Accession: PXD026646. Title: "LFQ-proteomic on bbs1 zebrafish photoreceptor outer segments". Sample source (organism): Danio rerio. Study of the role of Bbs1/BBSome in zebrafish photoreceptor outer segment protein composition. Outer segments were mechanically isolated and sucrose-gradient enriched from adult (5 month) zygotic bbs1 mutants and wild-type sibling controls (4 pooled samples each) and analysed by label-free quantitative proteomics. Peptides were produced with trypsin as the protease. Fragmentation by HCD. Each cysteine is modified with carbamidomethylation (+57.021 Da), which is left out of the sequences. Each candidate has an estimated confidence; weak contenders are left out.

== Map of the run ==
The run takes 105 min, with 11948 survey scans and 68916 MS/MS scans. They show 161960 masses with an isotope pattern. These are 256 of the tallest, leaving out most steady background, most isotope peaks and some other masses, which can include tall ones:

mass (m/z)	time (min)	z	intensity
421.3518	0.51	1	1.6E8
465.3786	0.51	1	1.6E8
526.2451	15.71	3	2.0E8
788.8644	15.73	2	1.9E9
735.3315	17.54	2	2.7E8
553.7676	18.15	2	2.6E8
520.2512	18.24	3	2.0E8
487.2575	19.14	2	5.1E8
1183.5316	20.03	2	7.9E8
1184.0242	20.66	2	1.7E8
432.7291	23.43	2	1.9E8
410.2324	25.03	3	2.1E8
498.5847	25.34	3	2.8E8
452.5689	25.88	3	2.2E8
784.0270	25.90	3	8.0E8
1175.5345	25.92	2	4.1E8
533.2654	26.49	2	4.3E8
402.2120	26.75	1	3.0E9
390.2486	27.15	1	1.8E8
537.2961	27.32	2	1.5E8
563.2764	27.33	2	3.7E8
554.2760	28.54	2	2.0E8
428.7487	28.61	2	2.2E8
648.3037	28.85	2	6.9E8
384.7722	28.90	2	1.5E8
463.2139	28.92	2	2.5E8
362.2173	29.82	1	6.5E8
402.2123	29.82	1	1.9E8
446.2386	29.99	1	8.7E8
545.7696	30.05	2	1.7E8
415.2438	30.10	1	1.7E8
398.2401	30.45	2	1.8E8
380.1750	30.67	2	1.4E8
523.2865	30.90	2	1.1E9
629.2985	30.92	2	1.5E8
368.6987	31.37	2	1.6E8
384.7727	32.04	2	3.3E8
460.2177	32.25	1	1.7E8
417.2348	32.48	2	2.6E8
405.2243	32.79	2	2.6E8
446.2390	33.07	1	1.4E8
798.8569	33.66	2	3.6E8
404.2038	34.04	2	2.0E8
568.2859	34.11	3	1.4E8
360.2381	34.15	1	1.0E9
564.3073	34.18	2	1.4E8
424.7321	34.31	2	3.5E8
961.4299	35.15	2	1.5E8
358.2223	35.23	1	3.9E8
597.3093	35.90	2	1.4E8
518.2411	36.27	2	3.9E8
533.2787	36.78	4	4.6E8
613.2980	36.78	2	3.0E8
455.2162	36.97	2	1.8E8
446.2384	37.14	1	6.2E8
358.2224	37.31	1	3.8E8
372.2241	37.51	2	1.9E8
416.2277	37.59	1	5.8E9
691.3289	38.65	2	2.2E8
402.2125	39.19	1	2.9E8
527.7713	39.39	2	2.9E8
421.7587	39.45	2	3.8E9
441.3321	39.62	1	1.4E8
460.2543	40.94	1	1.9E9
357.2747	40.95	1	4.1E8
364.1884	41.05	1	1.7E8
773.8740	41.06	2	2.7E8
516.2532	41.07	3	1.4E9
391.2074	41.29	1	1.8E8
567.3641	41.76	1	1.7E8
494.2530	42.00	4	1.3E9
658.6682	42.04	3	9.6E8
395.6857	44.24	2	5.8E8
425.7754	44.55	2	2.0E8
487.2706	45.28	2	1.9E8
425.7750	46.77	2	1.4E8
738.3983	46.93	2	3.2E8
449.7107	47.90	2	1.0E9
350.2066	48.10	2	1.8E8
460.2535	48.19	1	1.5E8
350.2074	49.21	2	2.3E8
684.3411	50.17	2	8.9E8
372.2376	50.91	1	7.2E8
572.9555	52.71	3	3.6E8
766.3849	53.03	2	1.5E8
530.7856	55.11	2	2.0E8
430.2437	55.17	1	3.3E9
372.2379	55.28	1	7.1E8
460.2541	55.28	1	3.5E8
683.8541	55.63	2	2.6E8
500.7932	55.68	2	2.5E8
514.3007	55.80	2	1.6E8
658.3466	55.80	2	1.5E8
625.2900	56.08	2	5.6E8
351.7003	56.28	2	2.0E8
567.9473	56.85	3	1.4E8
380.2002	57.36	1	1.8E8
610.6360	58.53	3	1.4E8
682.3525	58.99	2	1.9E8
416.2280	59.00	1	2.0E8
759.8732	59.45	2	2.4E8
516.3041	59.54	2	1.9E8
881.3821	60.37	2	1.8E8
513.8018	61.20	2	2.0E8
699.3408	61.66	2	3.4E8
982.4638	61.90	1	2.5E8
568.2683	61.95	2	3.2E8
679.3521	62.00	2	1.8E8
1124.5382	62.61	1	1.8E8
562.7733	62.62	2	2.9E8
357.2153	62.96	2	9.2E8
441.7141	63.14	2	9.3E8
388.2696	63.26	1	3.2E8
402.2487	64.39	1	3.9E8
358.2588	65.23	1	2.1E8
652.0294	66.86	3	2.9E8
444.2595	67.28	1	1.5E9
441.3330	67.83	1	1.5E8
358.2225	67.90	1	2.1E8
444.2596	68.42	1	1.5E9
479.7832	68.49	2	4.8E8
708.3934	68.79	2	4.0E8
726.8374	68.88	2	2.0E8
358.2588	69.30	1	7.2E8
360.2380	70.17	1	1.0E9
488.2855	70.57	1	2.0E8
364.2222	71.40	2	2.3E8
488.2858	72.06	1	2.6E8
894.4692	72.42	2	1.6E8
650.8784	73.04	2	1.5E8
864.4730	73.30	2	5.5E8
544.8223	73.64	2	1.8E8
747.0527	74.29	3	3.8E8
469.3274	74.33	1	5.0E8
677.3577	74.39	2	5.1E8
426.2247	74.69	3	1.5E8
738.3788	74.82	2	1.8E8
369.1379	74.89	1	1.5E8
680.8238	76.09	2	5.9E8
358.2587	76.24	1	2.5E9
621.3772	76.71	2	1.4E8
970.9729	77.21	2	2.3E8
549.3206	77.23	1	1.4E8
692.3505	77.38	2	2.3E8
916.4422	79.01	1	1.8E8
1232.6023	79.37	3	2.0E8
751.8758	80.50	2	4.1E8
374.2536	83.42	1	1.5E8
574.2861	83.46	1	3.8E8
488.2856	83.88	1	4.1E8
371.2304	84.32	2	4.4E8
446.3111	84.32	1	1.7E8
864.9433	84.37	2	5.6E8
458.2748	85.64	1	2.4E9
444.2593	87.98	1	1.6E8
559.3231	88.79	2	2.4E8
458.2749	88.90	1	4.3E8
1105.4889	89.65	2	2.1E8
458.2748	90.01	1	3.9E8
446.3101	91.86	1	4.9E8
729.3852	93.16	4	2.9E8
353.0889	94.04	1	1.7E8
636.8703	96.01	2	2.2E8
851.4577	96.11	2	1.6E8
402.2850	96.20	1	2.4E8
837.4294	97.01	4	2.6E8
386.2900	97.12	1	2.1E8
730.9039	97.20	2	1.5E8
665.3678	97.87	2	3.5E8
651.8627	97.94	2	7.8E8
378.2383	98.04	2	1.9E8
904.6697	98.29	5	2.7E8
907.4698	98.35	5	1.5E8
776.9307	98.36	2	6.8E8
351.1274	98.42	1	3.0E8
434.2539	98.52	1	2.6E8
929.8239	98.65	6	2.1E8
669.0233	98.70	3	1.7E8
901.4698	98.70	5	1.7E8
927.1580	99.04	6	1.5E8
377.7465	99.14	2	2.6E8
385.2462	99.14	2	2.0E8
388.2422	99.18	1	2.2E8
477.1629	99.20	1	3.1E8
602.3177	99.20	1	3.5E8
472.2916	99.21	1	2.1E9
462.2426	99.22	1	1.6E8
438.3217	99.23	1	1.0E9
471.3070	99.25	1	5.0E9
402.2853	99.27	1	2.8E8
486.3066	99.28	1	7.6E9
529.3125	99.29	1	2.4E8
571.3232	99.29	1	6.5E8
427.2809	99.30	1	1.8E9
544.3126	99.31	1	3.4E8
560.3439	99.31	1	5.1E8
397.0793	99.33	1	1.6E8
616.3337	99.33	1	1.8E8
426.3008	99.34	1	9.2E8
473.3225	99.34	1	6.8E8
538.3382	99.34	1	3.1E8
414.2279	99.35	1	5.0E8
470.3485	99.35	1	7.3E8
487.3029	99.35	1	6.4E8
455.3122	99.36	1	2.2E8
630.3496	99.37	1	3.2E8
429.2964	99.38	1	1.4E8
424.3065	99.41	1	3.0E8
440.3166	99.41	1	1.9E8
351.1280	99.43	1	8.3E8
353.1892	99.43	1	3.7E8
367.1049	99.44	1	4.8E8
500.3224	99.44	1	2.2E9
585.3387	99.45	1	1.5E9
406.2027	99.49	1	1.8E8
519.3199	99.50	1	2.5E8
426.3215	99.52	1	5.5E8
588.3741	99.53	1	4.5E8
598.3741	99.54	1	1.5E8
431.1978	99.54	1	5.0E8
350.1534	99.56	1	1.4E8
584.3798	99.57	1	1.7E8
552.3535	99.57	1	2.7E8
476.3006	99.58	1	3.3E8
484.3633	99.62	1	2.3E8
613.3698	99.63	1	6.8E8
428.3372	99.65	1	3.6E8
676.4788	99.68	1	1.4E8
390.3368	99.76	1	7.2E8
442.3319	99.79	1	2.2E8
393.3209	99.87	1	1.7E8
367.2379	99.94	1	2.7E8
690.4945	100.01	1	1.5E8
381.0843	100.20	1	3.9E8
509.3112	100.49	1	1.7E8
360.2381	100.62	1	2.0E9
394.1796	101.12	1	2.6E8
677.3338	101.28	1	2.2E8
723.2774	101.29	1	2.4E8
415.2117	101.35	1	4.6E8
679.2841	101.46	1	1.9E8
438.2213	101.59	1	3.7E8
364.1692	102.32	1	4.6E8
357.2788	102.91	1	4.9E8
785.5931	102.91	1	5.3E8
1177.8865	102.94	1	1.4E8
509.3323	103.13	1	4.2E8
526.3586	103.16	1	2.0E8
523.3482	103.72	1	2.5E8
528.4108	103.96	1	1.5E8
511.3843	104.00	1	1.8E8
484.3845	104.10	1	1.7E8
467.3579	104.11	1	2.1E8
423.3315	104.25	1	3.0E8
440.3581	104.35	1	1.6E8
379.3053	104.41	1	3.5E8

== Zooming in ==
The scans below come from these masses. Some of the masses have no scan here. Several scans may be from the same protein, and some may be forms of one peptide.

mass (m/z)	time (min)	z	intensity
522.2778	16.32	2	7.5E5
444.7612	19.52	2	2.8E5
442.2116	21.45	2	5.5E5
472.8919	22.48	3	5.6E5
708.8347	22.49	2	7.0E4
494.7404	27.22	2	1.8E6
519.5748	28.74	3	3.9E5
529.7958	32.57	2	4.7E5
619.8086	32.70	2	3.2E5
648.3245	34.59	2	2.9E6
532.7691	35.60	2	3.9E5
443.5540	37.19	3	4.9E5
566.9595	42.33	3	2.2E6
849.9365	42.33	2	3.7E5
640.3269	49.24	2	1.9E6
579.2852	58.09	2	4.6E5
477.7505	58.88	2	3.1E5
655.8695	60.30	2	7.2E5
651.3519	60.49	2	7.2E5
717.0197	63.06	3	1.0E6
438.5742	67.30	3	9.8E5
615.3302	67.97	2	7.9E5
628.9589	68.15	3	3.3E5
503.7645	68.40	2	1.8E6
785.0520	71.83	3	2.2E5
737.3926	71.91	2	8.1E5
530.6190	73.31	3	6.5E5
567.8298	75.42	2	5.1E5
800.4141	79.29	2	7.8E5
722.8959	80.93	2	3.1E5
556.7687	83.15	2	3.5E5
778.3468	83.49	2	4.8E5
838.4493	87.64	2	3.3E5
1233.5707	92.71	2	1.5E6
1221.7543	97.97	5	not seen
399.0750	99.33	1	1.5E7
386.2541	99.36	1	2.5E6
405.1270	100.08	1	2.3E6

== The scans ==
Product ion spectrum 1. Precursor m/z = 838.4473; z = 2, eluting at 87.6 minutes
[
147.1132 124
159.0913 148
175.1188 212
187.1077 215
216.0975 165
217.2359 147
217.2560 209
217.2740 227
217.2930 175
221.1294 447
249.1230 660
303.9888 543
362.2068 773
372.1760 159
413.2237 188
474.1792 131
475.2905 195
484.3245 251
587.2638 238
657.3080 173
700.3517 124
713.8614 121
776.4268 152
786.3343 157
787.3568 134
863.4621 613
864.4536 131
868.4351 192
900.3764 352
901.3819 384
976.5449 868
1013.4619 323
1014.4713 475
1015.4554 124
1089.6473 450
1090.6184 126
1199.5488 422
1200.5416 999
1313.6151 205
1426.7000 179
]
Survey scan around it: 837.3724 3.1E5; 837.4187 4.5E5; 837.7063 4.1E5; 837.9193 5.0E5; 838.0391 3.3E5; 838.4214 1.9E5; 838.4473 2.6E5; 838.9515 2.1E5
Interpreted peaks: y1 +R (175.1188), y4 +PVI (484.3245), y6 +YE (776.4268), y7 +S (863.4621), y8 +L (976.5449), b2 +SQ (216.0975), b4 +EE (474.1792), b5 +L (587.2638), b6 +I (700.3517), int. EEL (372.1760)
Proposed sequence: SQEELILSYEPVIR
Chance of being right: 0.99
Likely interfering peptide: TFLIWINEEDHTR, 2+, precursor 837.42. Ions: b2 (249.1230), b3 (362.2068), y3 (413.2237), b4 (475.2905), y6 (786.3343), y7 (900.3764), y8 (1013.4619), y9 (1199.5488)

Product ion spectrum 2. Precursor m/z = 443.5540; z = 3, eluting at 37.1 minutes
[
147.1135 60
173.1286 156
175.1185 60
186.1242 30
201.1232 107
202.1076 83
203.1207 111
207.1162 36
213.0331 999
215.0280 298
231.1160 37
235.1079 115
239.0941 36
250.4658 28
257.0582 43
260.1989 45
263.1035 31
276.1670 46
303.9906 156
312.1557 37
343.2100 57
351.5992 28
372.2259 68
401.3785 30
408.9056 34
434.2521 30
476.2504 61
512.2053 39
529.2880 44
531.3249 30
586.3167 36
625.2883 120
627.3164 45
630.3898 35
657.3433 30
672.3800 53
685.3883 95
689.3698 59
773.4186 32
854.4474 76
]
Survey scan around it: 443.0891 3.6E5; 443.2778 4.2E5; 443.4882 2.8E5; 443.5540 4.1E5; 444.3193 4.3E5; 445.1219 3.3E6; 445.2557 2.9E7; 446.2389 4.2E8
Interpreted peaks: y1 +R (175.1185), y2 +T (276.1670), y3++ +H (207.1162), y5 +DV (627.3164), y8 +GGI (854.4474), y9++ +P (476.2504), b2 +MV (231.1160), a2 (203.1207)
Proposed sequence: MVM(+15.99)PGGIDVHTR
Chance of being right: 0.85
Alternative assignments: M(+15.99)VMPGGIDVHTR [0.05]

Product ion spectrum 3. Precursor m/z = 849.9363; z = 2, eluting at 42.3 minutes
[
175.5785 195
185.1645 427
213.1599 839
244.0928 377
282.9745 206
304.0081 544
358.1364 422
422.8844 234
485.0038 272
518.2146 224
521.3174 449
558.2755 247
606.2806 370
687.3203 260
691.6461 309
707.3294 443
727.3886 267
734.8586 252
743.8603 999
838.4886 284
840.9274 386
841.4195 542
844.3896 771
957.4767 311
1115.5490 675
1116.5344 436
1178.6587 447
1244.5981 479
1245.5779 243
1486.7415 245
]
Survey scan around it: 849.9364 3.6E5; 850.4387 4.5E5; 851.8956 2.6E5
Interpreted peaks: y6 (606.2806), y7 +T (707.3294), y8 +H (844.3896), y9 +L (957.4767), y11 +GT (1115.5490), y11++ (558.2755), y12 +E (1244.5981), y13++ +E (687.3203), y14++ +L (743.8603), b2 +IV (213.1599), y14-H2O++ (734.8586), a2 (185.1645), parent-H2O++ (840.9274), parent-NH3++ (841.4195)
Proposed sequence: IVLEEGTLHTTEGSGR
Chance of being right: 0.99

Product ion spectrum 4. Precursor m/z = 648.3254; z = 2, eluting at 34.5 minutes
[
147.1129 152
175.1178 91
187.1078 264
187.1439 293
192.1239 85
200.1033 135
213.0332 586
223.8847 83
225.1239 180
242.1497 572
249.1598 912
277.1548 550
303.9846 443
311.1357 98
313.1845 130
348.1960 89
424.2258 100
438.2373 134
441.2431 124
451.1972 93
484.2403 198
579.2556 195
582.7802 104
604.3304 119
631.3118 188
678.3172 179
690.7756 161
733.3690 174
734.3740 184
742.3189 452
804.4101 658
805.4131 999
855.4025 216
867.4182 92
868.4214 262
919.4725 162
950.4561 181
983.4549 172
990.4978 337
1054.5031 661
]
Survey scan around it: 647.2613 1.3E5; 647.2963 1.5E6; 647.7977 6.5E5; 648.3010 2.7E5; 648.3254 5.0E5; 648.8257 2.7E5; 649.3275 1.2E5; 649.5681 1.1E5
Interpreted peaks: y1 +R (175.1178), y3 +M(+15.99)E (451.1972), y4 +Q (579.2556), y5 +Y (742.3189), y6 +I (855.4025), y7 +Q (983.4549), y8 +A (1054.5031), b2 +LQ (242.1497), b3 +A (313.1845), b4 +Q (441.2431), y5-CH4SO (678.3172), y8-CH4SO (990.4978), y9-H2O++ (582.7802), b2-NH3 (225.1239), b4-NH3 (424.2258)
Proposed sequence: LQAQIYQM(+15.99)ER
Chance of being right: 0.99

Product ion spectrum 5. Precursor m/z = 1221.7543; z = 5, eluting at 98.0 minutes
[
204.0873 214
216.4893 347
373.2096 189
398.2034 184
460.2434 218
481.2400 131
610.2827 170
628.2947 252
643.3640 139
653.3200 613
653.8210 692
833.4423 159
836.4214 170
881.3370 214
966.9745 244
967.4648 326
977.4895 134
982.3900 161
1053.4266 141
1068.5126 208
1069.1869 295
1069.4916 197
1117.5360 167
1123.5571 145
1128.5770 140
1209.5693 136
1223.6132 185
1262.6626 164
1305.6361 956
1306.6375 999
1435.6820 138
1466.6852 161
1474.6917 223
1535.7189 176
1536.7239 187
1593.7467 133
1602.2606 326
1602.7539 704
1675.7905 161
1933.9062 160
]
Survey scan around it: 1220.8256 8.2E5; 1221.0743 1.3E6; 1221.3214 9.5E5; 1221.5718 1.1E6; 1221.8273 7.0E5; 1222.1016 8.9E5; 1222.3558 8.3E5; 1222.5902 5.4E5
Interpreted peaks: nothing assigned
Proposed sequence: unknown

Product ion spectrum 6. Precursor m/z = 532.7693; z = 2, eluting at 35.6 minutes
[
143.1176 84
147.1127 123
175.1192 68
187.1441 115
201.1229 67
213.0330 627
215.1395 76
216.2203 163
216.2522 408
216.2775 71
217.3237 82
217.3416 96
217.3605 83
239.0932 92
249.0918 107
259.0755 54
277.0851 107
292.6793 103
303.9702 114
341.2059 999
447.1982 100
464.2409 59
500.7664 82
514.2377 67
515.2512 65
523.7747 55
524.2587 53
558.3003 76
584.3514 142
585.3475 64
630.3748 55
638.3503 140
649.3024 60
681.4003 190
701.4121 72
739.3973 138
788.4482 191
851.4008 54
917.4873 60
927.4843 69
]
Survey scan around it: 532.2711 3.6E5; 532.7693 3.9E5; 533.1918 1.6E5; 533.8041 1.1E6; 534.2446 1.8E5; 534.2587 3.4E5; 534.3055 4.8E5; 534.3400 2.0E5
Interpreted peaks: y1 +K (147.1127), y5 (630.3748), y6 +A (701.4121), y7 +S (788.4482), y8 +E (917.4873), b2 +M(+15.99)E (277.0851), b2-H2O (259.0755), a2 (249.0918), parent-CH4SO++ (500.7664), parent-NH3++ (524.2587)
Proposed sequence: M(+15.99)ESALEQIK
Chance of being right: 0.99

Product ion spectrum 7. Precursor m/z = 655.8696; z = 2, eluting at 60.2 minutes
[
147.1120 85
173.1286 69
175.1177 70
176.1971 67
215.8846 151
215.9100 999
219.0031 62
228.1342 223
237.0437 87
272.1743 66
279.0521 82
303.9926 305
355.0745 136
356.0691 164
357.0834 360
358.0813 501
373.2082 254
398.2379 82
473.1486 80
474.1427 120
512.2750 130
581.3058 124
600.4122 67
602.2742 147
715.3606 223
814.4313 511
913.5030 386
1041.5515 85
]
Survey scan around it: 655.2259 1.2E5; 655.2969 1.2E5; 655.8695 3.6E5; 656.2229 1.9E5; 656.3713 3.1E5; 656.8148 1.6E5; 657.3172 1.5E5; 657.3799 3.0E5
Interpreted peaks: y1 +K (147.1120), y3 +PE (373.2082), y5 +ND (602.2742), y6 +I (715.3606), y7 +V (814.4313), y8 +V (913.5030), y9 +Q (1041.5515), b4 (398.2379), y9-H2O++ (512.2750)
Proposed sequence: LGVQVVINDPEK
Chance of being right: 0.99

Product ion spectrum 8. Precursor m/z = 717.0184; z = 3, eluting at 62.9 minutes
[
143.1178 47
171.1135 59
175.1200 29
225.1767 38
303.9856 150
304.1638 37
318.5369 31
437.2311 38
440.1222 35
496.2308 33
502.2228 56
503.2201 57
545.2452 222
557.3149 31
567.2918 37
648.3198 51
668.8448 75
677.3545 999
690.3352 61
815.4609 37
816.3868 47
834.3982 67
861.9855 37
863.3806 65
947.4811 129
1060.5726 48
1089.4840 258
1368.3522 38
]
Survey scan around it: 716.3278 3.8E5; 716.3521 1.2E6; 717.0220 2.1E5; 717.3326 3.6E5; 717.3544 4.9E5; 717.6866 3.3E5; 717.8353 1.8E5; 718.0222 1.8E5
Interpreted peaks: y1 +R (175.1200), y2 +E (304.1638), y8 (863.3806), y10 +PE (1089.4840), y10++ (545.2452), b2 +AV (171.1135), b8 (834.3982), b9 +L (947.4811), b10 +I (1060.5726), b8-H2O (816.3868), a2 (143.1178)
Proposed sequence: AVGKDDFTLIPEGTNGTEER
Chance of being right: 0.90

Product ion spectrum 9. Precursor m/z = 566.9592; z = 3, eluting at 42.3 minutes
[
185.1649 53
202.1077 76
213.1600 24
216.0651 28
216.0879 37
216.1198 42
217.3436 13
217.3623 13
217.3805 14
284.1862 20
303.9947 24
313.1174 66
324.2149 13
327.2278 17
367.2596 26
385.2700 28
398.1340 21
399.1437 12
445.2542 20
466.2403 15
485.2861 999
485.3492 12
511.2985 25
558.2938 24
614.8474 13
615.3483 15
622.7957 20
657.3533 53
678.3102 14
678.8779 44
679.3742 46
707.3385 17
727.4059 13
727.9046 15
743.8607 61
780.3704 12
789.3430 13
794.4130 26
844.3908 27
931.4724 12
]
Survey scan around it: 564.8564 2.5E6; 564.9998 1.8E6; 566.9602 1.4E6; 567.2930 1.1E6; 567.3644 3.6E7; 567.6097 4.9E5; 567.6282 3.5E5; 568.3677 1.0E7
Same neutral mass as scan 3, in a different charge state and at about the same time. Recurring here: that scan's b2, y7, y8 and y14++.
Interpreted peaks: y7 (707.3385), y8 +H (844.3908), y12++ (622.7957), y14++ +LE (743.8607), b2 +IV (213.1600), y13-H2O++ (678.3102), a2 (185.1649)
Proposed sequence: IVLEEGTLHTTEGSGR
Chance of being right: 0.90

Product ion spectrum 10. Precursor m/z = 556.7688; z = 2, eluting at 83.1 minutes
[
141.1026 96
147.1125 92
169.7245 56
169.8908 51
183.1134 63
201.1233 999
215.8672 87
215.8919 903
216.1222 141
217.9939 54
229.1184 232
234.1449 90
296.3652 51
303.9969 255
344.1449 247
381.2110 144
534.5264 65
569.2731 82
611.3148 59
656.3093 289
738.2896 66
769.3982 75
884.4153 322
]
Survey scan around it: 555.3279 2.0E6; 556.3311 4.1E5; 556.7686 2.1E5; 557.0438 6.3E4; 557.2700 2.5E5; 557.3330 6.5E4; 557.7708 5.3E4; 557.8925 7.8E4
Interpreted peaks: y1 +K (147.1125), y2 +S (234.1449), y3 +F (381.2110), y5 +GM (569.2731), y6 +S (656.3093), y7 +L (769.3982), y8 +D (884.4153), b2 +DL (229.1184), b3 +D (344.1449), a2 (201.1233)
Proposed sequence: DLDLSGMFSK
Chance of being right: 0.99

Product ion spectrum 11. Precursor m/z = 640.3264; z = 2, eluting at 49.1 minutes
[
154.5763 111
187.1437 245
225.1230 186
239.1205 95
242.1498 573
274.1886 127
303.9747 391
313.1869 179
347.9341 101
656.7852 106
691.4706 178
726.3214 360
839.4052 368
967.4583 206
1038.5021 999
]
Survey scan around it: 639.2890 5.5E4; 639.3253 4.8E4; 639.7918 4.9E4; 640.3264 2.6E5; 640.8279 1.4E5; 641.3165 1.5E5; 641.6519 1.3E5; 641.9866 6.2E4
Relative to scan 4, the neutral mass is about 16.00 Da lighter. Shared peaks include scan 4's b2 and b3. Shifted by that mass: that scan's y5 to 726.3214, y6 to 839.4052, y7 to 967.4583, y8 to 1038.5021.
Interpreted peaks: y5 (726.3214), y6 +I (839.4052), y7 +Q (967.4583), y8 +A (1038.5021), b2 +LQ (242.1498), b3 +A (313.1869), b2-NH3 (225.1230)
Proposed sequence: LQAQIYQMER
Chance of being right: 0.90

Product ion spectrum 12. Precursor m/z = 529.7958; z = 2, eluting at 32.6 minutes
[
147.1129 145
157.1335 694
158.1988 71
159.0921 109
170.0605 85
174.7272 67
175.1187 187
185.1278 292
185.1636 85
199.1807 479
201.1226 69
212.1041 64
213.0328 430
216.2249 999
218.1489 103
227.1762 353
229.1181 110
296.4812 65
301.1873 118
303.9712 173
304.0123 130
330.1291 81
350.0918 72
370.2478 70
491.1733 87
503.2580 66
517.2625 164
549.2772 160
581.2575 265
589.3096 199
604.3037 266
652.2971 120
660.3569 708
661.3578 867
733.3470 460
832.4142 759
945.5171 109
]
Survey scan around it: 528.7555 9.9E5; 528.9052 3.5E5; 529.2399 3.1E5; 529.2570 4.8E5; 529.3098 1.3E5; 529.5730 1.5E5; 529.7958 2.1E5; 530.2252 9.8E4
Interpreted peaks: y1 +R (175.1187), y4 +AQE (503.2580), y5 +T (604.3037), y6 +E (733.3470), y7 +V (832.4142), b2 +IL (227.1762), a2 (199.1807)
Proposed sequence: ILVETAQER
Chance of being right: 0.99

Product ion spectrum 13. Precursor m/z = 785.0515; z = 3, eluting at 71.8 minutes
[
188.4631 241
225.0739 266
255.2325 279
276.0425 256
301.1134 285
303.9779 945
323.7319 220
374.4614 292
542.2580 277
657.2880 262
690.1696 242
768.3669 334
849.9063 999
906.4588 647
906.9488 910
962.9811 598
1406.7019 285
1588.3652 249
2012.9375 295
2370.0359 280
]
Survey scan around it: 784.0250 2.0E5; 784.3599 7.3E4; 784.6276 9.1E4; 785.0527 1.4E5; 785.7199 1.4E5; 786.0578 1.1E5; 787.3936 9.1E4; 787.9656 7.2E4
Interpreted peaks: y13++ (768.3669), y14++ +Y (849.9063), y15++ +I (906.4588), y16++ +L (962.9811), b3 +DGQ (301.1134), b5 +QL (542.2580)
Proposed sequence: DGQQLIYTPFREDTETVGQR
Chance of being right: 0.90

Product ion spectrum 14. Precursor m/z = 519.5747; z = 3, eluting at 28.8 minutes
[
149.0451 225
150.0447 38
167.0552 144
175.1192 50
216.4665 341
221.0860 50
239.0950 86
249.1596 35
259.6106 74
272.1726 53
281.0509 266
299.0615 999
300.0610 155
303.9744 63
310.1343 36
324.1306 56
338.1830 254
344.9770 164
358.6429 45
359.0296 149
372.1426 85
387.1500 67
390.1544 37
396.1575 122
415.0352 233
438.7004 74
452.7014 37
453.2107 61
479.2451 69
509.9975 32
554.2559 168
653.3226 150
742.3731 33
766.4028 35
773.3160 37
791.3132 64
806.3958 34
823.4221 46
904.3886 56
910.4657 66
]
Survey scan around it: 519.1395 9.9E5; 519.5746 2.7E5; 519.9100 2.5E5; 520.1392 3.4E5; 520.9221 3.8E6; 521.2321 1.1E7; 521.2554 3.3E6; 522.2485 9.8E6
Interpreted peaks: y1 +R (175.1192), y2 +Y (338.1830), y3 +D (453.2107), y4 +T (554.2559), y5 +V (653.3226), y6 +L (766.4028), y7 +G (823.4221), y8 +S (910.4657), b3 +HDH (390.1544), b4++ +Q (259.6106), b5++ +E (324.1306), b7 +SG (791.3132), b7++ (396.1575), b8 +L (904.3886), b8++ (452.7014), y7-NH3 (806.3958), b3-H2O (372.1426), b6-H2O++ (358.6429), b7-H2O++ (387.1500)
Proposed sequence: HDHQESGLVTDYR
Chance of being right: 0.99

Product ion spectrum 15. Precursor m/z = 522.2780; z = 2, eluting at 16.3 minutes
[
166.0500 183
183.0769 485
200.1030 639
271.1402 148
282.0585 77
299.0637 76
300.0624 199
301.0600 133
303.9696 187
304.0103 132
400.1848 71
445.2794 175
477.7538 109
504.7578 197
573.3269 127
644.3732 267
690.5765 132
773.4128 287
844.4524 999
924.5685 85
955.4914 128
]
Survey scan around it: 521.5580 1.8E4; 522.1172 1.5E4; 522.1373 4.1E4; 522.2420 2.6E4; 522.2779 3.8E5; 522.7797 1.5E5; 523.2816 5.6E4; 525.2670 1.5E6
Interpreted peaks: y4 (445.2794), y6 +AQ (644.3732), y7 +E (773.4128), y8 +A (844.4524), b2 +AQ (200.1030), b3 +A (271.1402), b4 +E (400.1848), y9-NH3 (955.4914), y9-H2O++ (477.7538), b2-NH3 (183.0769)
Proposed sequence: AQAEAQAQVK
Chance of being right: 0.99

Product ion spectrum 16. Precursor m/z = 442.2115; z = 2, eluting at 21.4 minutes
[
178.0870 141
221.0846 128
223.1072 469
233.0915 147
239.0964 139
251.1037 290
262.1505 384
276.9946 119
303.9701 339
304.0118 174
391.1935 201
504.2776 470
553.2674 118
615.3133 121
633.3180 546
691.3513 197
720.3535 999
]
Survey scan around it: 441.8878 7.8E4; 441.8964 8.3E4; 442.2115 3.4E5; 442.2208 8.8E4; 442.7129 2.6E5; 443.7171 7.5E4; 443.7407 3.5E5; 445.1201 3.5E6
Interpreted peaks: y2 +SR (262.1505), y3 +E (391.1935), y4 +L (504.2776), y5 +E (633.3180), y6 +S (720.3535), b2 +YS (251.1037), y5-H2O (615.3133), b2-H2O (233.0915), a2 (223.1072)
Proposed sequence: YSELESR
Chance of being right: 0.99

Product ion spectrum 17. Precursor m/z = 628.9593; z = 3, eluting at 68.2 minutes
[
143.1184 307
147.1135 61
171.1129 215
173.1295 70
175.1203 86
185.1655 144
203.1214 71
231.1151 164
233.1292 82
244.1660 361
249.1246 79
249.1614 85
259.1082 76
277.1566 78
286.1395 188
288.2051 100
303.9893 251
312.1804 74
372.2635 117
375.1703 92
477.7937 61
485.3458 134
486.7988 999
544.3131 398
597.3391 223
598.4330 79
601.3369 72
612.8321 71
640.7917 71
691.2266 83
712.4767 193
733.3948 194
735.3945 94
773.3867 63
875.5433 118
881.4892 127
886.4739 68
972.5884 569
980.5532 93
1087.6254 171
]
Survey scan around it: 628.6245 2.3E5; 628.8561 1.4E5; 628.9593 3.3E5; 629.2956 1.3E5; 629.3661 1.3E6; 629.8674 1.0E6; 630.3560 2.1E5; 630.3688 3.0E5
Interpreted peaks: y1 +R (175.1203), y2 +H (312.1804), y5 +LFY (735.3945), b2-H2O (259.1082), a2 (249.1246)
Proposed sequence: EFQSLDGNEELFYHR picked at isotope +1
Chance of being right: 0.55

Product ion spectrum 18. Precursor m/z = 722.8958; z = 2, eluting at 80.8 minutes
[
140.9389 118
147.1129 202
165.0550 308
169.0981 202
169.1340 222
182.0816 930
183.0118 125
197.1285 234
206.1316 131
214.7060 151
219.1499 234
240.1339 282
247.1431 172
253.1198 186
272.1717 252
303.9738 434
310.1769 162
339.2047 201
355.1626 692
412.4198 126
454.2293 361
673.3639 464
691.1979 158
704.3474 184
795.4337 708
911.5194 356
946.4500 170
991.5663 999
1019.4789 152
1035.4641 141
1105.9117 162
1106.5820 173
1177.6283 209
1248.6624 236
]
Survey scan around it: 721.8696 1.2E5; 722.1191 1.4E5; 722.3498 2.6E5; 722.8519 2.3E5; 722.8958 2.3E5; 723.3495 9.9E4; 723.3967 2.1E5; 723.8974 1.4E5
Interpreted peaks: y1 +K (147.1129), y2 +Y (310.1769), y6 (795.4337), y8 +PV (991.5663), y9 +D (1106.5820), y10 +A (1177.6283), y11 +A (1248.6624), y12++ +P (673.3639), b2 +VP (197.1285), b4 +AA (339.2047), b5 +D (454.2293), a2 (169.1340), int. PA (169.0981), int. PAA (240.1339), int. PAAD (355.1626)
Proposed sequence: VPAADPVPQLFYK
Chance of being right: 0.99

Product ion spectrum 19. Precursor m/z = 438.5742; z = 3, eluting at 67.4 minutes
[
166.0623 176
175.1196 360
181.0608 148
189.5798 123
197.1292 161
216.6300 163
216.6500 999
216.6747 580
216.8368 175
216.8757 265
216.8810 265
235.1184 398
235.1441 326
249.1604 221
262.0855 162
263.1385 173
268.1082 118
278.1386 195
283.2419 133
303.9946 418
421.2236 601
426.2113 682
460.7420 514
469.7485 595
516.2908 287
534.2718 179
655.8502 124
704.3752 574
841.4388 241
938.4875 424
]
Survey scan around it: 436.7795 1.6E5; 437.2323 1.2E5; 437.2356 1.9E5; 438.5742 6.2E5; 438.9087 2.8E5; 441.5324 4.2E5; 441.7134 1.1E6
Interpreted peaks: y1 +R (175.1196), y4 +IMD (534.2718), y6 +GL (704.3752), y7 +H (841.4388), y7++ (421.2236), y8 +P (938.4875), y8++ (469.7485), b2 +VY (263.1385), y8-H2O++ (460.7420), a2 (235.1441), int. PH (235.1184)
Proposed sequence: VYIPHGLIMDR
Chance of being right: 0.99

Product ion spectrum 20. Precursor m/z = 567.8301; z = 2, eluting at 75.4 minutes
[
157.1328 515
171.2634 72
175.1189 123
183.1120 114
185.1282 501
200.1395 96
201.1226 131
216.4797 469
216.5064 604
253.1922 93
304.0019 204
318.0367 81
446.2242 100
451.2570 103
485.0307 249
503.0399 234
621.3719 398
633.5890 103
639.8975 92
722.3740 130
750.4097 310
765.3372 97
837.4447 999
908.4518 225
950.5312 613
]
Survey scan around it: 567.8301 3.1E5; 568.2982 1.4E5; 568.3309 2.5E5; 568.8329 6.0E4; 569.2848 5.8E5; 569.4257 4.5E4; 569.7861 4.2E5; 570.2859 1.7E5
Interpreted peaks: y1 +R (175.1189), y5 (621.3719), y6 +E (750.4097), y7 +S (837.4447), y8 +L (950.5312), b2 +AL (185.1282), a2 (157.1328), int. LS-H2O (183.1120), int. LS (201.1226)
Proposed sequence: ALLSEGIYLR
Chance of being right: 0.99

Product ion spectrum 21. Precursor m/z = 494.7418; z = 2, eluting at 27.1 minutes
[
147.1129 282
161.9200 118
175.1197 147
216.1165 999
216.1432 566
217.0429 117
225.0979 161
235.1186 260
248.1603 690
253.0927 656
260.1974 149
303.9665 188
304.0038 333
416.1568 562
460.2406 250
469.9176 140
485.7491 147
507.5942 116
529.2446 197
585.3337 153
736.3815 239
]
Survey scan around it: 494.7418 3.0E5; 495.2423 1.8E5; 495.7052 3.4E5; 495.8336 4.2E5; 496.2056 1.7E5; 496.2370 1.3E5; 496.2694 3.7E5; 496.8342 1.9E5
Interpreted peaks: y1 +K (147.1129), y2 +T (248.1603), y4 +PD (460.2406), y6 +YL (736.3815), b2 +DH (253.0927), b3 +Y (416.1568), b4 +L (529.2446), a2 (225.0979)
Proposed sequence: DHYLPDTK
Chance of being right: 0.99

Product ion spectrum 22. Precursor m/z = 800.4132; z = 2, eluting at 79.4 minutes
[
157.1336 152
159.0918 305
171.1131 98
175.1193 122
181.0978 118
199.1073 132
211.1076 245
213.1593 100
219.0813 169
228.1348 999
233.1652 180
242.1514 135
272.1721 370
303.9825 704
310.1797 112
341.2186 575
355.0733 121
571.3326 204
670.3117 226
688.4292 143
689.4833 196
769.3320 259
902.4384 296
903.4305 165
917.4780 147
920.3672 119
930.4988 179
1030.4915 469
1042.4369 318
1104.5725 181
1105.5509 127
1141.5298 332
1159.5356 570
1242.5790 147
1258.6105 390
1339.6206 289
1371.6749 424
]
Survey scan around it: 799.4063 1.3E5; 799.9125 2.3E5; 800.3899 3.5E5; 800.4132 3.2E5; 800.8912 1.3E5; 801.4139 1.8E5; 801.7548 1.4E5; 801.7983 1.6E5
Interpreted peaks: y1 +R (175.1193), y2 +P (272.1721), y4 +WI (571.3326), y7 +SED (902.4384), y9 +GA (1030.4915), y10 +E (1159.5356), y11 +V (1258.6105), b2 +VQ (228.1348), b3 +L (341.2186), y10-H2O (1141.5298), b2-NH3 (211.1076), int. LV (213.1593), int. QL (242.1514), immonium W (159.0918)
Proposed sequence: VQLVEGASEDWIPR picked at isotope +1
Chance of being right: 0.99

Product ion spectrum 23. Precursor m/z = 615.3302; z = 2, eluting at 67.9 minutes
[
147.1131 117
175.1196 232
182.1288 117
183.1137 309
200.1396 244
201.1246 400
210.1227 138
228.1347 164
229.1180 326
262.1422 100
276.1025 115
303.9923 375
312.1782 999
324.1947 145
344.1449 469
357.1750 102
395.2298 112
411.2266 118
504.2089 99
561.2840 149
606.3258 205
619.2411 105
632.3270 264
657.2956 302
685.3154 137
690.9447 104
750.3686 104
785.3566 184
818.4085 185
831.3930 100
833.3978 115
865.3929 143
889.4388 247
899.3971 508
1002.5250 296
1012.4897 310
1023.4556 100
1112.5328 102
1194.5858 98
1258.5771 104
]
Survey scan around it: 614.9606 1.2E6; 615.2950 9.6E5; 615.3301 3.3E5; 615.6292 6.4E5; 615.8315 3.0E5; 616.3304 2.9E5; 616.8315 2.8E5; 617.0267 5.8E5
Interpreted peaks: y1 +K (147.1131), y2 +D (262.1422), y5 +GIE (561.2840), y6 +A (632.3270), y7 +W (818.4085), y8 +A (889.4388), y9 +I (1002.5250), b2 +QV (228.1347), b2-H2O (210.1227), b3-NH3 (324.1947), b4-NH3 (395.2298), a2 (200.1396), parent-H2O++ (606.3258)
Proposed sequence: QVIAWAGIEDK
Chance of being right: 0.99

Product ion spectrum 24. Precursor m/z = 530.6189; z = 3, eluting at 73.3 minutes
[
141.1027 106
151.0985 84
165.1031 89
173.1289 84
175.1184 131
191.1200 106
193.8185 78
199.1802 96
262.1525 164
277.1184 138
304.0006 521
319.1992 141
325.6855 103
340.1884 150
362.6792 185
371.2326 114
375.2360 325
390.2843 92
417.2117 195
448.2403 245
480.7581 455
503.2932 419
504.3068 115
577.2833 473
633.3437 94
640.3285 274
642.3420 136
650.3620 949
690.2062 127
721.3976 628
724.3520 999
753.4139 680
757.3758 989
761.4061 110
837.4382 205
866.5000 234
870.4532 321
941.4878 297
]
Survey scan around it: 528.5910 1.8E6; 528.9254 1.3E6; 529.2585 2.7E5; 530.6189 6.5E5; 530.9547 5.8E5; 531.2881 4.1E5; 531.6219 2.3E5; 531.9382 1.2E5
Interpreted peaks: y3 +TAK (319.1992), y4 +E (448.2403), y5 +E (577.2833), y6 +F (724.3520), y6++ (362.6792), y7 +L (837.4382), b6 (640.3285), b7 +L (753.4139), b8 +L (866.5000), y3-H2O++ (151.0985), int. PEL (340.1884)
Proposed sequence: GDIKPELLFEETAK
Chance of being right: 0.90
Likely interfering peptide: KLEAAEDIAFQLSR, 3+, precursor 530.95. Ions: y1 (175.1184), y2 (262.1525), y3 (375.2360), y4 (503.2932), b6 (642.3420), y5 (650.3620), y6 (721.3976), b7 (757.3758), b8 (870.4532)

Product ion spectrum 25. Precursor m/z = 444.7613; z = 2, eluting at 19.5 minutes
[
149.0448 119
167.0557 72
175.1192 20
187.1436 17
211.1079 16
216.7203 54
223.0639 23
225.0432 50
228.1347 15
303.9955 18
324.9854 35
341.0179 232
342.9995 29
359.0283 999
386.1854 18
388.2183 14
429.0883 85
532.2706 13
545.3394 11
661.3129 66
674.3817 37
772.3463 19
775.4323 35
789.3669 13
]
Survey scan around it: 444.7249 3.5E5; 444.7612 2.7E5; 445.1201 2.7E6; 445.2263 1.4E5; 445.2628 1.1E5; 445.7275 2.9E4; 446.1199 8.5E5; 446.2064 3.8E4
Interpreted peaks: y4 (545.3394), y5 +E (674.3817), y6 +T (775.4323), y6++ (388.2183), a2 (187.1436)
Proposed sequence: ITEELRK
Chance of being right: 0.70
Alternative assignments: LTEKLER [0.15]

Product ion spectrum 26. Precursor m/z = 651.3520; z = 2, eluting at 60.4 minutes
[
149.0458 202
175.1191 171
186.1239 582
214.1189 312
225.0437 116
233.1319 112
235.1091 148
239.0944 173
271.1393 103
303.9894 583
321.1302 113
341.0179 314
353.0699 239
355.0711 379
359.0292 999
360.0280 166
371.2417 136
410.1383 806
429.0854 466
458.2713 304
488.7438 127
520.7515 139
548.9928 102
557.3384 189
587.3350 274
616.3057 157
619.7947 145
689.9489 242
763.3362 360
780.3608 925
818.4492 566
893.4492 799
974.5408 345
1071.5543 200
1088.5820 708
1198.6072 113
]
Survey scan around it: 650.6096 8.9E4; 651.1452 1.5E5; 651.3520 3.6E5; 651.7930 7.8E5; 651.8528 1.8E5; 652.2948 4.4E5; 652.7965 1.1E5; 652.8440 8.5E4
Interpreted peaks: y1 +R (175.1191), y3 +PV (371.2417), y4 +S (458.2713), y5 +V (557.3384), y7 +NF (818.4492), y9 +GV (974.5408), y10 +N (1088.5820), b2 +NV (214.1189), y10-NH3 (1071.5543), a2 (186.1239), int. VNG (271.1393)
Proposed sequence: NVNGVNFVSPVR
Chance of being right: 0.99

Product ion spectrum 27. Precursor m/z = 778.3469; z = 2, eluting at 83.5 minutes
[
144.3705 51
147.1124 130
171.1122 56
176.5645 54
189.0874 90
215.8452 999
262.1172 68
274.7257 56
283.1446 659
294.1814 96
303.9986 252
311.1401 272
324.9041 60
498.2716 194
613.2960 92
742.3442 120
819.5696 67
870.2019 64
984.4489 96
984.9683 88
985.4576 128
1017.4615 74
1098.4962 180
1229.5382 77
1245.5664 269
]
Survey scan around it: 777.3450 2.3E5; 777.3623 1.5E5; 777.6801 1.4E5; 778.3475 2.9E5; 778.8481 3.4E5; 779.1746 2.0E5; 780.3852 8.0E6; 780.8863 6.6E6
Interpreted peaks: y1 +K (147.1124), y2 +F (294.1814), y4 +GF (498.2716), y5 +D (613.2960), y6 +E (742.3442), y8 +NQ (984.4489), y9 +N (1098.4962), y10 +F (1245.5664), b2 +FY (311.1401), a2 (283.1446), int. FN (262.1172)
Proposed sequence: FYFNNQEDGFFK
Chance of being right: 0.99

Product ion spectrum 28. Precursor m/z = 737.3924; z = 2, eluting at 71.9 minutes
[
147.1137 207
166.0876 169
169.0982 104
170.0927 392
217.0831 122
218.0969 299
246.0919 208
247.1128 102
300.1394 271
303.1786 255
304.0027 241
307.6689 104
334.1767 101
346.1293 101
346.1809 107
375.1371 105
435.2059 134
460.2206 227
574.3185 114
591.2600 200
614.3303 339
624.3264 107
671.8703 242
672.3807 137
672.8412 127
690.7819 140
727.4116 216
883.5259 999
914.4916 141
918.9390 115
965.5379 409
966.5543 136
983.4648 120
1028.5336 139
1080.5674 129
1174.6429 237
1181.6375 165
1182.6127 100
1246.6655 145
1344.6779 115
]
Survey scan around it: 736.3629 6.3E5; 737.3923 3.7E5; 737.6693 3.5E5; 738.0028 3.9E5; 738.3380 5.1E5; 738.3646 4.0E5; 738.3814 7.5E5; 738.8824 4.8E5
Interpreted peaks: y1 +K (147.1137), y5 (574.3185), y8 +PLV (883.5259), y10 +YQ (1174.6429), y12++ +PA (671.8703), b3 +MPA (300.1394), b5 +YQ (591.2600), y11-H2O++ (614.3303), int. PAYQ (460.2206)
Proposed sequence: MPAYQPLVDQAIK
Chance of being right: 0.90

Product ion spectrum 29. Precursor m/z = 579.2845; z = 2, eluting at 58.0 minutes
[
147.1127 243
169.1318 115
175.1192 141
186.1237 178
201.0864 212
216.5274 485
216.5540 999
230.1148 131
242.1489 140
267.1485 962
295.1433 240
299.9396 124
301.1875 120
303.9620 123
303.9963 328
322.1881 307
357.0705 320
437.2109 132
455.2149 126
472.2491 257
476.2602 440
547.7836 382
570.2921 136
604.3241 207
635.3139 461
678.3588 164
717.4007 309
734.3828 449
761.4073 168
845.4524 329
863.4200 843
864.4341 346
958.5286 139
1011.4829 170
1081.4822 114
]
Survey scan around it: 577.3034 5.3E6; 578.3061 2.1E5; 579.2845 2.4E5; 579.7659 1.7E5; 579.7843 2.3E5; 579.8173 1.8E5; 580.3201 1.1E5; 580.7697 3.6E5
Interpreted peaks: y1 +K (147.1127), y3 +GP (301.1875), y5 +GN (472.2491), y6 +Y (635.3139), y7 +V (734.3828), y8 +E (863.4200), b2 +FF (295.1433), a2 (267.1485)
Proposed sequence: FFEVYGNGPK
Chance of being right: 0.99

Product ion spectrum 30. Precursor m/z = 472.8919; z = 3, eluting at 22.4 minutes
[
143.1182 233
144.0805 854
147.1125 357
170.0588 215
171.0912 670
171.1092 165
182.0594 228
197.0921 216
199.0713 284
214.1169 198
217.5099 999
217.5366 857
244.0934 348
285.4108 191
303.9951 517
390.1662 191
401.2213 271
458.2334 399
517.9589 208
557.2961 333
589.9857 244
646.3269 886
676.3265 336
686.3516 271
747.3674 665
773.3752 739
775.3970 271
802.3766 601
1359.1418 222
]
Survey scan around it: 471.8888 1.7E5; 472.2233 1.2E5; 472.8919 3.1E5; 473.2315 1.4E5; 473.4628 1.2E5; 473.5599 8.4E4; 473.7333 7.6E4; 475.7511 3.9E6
Interpreted peaks: y1 +K (147.1125), y4 +SHS (458.2334), y5 +V (557.2961), y6 +E (686.3516), y7 +S (773.3752), b2 +VN (214.1169), b2-NH3 (197.0921)
Proposed sequence: VNESDVSEVSHSK
Chance of being right: 0.99

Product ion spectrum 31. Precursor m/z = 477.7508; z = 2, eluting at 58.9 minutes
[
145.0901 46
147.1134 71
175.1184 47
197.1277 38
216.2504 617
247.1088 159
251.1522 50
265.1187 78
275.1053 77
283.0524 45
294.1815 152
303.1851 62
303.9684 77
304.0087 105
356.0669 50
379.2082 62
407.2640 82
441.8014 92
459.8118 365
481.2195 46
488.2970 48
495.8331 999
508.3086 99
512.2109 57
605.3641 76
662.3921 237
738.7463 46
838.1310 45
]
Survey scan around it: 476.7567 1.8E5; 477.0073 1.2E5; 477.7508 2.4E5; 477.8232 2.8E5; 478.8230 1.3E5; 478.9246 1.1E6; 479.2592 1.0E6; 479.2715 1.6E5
Interpreted peaks: y1 +K (147.1134), y2 +F (294.1815), y3 +L (407.2640), y4 +T (508.3086), y5 +P (605.3641), y5++ (303.1851), y6 +G (662.3921), b2-H2O (275.1053), a2 (265.1187)
Proposed sequence: EYGPTLFK
Chance of being right: 0.99

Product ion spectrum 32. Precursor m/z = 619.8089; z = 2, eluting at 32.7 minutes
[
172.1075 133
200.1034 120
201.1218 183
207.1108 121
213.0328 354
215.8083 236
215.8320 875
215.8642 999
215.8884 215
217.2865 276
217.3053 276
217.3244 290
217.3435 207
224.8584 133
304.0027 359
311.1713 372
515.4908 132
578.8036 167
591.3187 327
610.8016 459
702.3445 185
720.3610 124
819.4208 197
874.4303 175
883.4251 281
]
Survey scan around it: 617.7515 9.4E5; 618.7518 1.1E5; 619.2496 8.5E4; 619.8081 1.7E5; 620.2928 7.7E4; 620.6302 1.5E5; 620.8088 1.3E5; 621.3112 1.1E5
Interpreted peaks: y5 (591.3187), y6 +E (720.3610), y7 +Y (883.4251), b2 +QA (200.1034), y6-H2O (702.3445), y7-CH4SO (819.4208), a2 (172.1075), parent-H2O++ (610.8016)
Proposed sequence: QAGVYEPTM(+15.99)VK
Chance of being right: 0.90

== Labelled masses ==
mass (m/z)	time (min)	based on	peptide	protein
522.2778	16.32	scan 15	AQAEAQAQVK	chchd3a
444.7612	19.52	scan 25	ITEELRK (uncertain)	chchd3a, if the peptide is right
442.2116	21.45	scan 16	YSELESR	mrps23
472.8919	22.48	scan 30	VNESDVSEVSHSK	dlg2
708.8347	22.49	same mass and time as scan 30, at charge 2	VNESDVSEVSHSK	dlg2
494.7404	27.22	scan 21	DHYLPDTK	comtb
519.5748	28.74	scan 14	HDHQESGLVTDYR	ddc
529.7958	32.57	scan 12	ILVETAQER	psen1
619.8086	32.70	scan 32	QAGVYEPTM(+15.99)VK	tcp1
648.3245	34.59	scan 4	LQAQIYQM(+15.99)ER	chchd3a
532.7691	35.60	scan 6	M(+15.99)ESALEQIK	taldo1
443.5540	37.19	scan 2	MVM(+15.99)PGGIDVHTR (site uncertain)	dpysl2b
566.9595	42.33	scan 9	IVLEEGTLHTTEGSGR	dpysl2b
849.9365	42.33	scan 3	IVLEEGTLHTTEGSGR	dpysl2b
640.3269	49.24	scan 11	LQAQIYQMER	chchd3a
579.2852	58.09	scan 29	FFEVYGNGPK	mrps23
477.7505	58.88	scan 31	EYGPTLFK	pecr
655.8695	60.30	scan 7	LGVQVVINDPEK	tcp1
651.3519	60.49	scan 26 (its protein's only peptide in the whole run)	NVNGVNFVSPVR	ctsc (rests on one peptide)
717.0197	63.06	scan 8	AVGKDDFTLIPEGTNGTEER	dpysl2b
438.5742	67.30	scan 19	VYIPHGLIMDR	hprt1
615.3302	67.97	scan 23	QVIAWAGIEDK	comtb
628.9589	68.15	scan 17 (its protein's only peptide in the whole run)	EFQSLDGNEELFYHR picked at isotope +1 (uncertain)	sfxn4, if the peptide is right (rests on one peptide)
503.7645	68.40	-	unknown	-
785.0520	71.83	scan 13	DGQQLIYTPFREDTETVGQR	psen1
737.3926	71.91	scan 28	MPAYQPLVDQAIK	taldo1
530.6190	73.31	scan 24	GDIKPELLFEETAK	mrps23
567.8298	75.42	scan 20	ALLSEGIYLR	mrps23
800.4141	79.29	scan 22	VQLVEGASEDWIPR picked at isotope +1	comtb
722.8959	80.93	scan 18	VPAADPVPQLFYK	mrps23
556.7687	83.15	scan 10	DLDLSGMFSK	emc3
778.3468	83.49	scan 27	FYFNNQEDGFFK	emc3
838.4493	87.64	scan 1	SQEELILSYEPVIR	dlg2
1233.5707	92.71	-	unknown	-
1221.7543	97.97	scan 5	unknown	-
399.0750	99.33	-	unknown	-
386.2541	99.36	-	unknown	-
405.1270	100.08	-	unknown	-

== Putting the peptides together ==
- Scans 1 and 30: 2 peptides of Disks large homolog 2 (dlg2, Q5PYH7). These scans cover residues 210-222 and 664-677 of its 881 residues.
- Scans 2, 3, 8 and 9: 3 peptides of Dihydropyrimidinase-related protein 2b isoform X1 (dpysl2b, A0AC58GKC7). These scans cover residues 135-146, 413-432 and 523-538 of its 643 residues.
- Scans 4, 11 and 15: 2 peptides of Coiled-coil-helix-coiled-coil-helix domain containing 3a isoform X2 (chchd3a, A0A8M3B8X9). These scans cover residues 272-281 and 315-324 of its 429 residues. Scan 25 may belong here too.
- Scans 6 and 28: 2 peptides of Transaldolase (taldo1, Q6P6Y0). These scans cover residues 11-19 and 55-67 of its 337 residues.
- Scans 7 and 32: 2 peptides of T-complex protein 1 subunit alpha (tcp1, Q9W792). These scans cover residues 249-260 and 501-511 of its 556 residues.
- Scans 10 and 27: 2 peptides of ER membrane protein complex subunit 3 (emc3, Q7SXW4). These scans cover residues 78-89 and 245-254 of its 261 residues.
- Scans 12 and 13: 2 peptides of Presenilin-1 (psen1, Q9W6T7). These scans cover residues 98-117 and 259-267 of its 456 residues.
- Scans 16, 18, 20, 24 and 29: 5 peptides of Small ribosomal subunit protein mS23 (mrps23, E9QDB6). These scans cover residues 56-68, 76-85 and 105-135 of its 188 residues.
- Scans 21, 22 and 23: 3 peptides of Catechol O-methyltransferase B (comtb, A4IG53). These scans cover residues 151-175 and 195-202 of its 264 residues.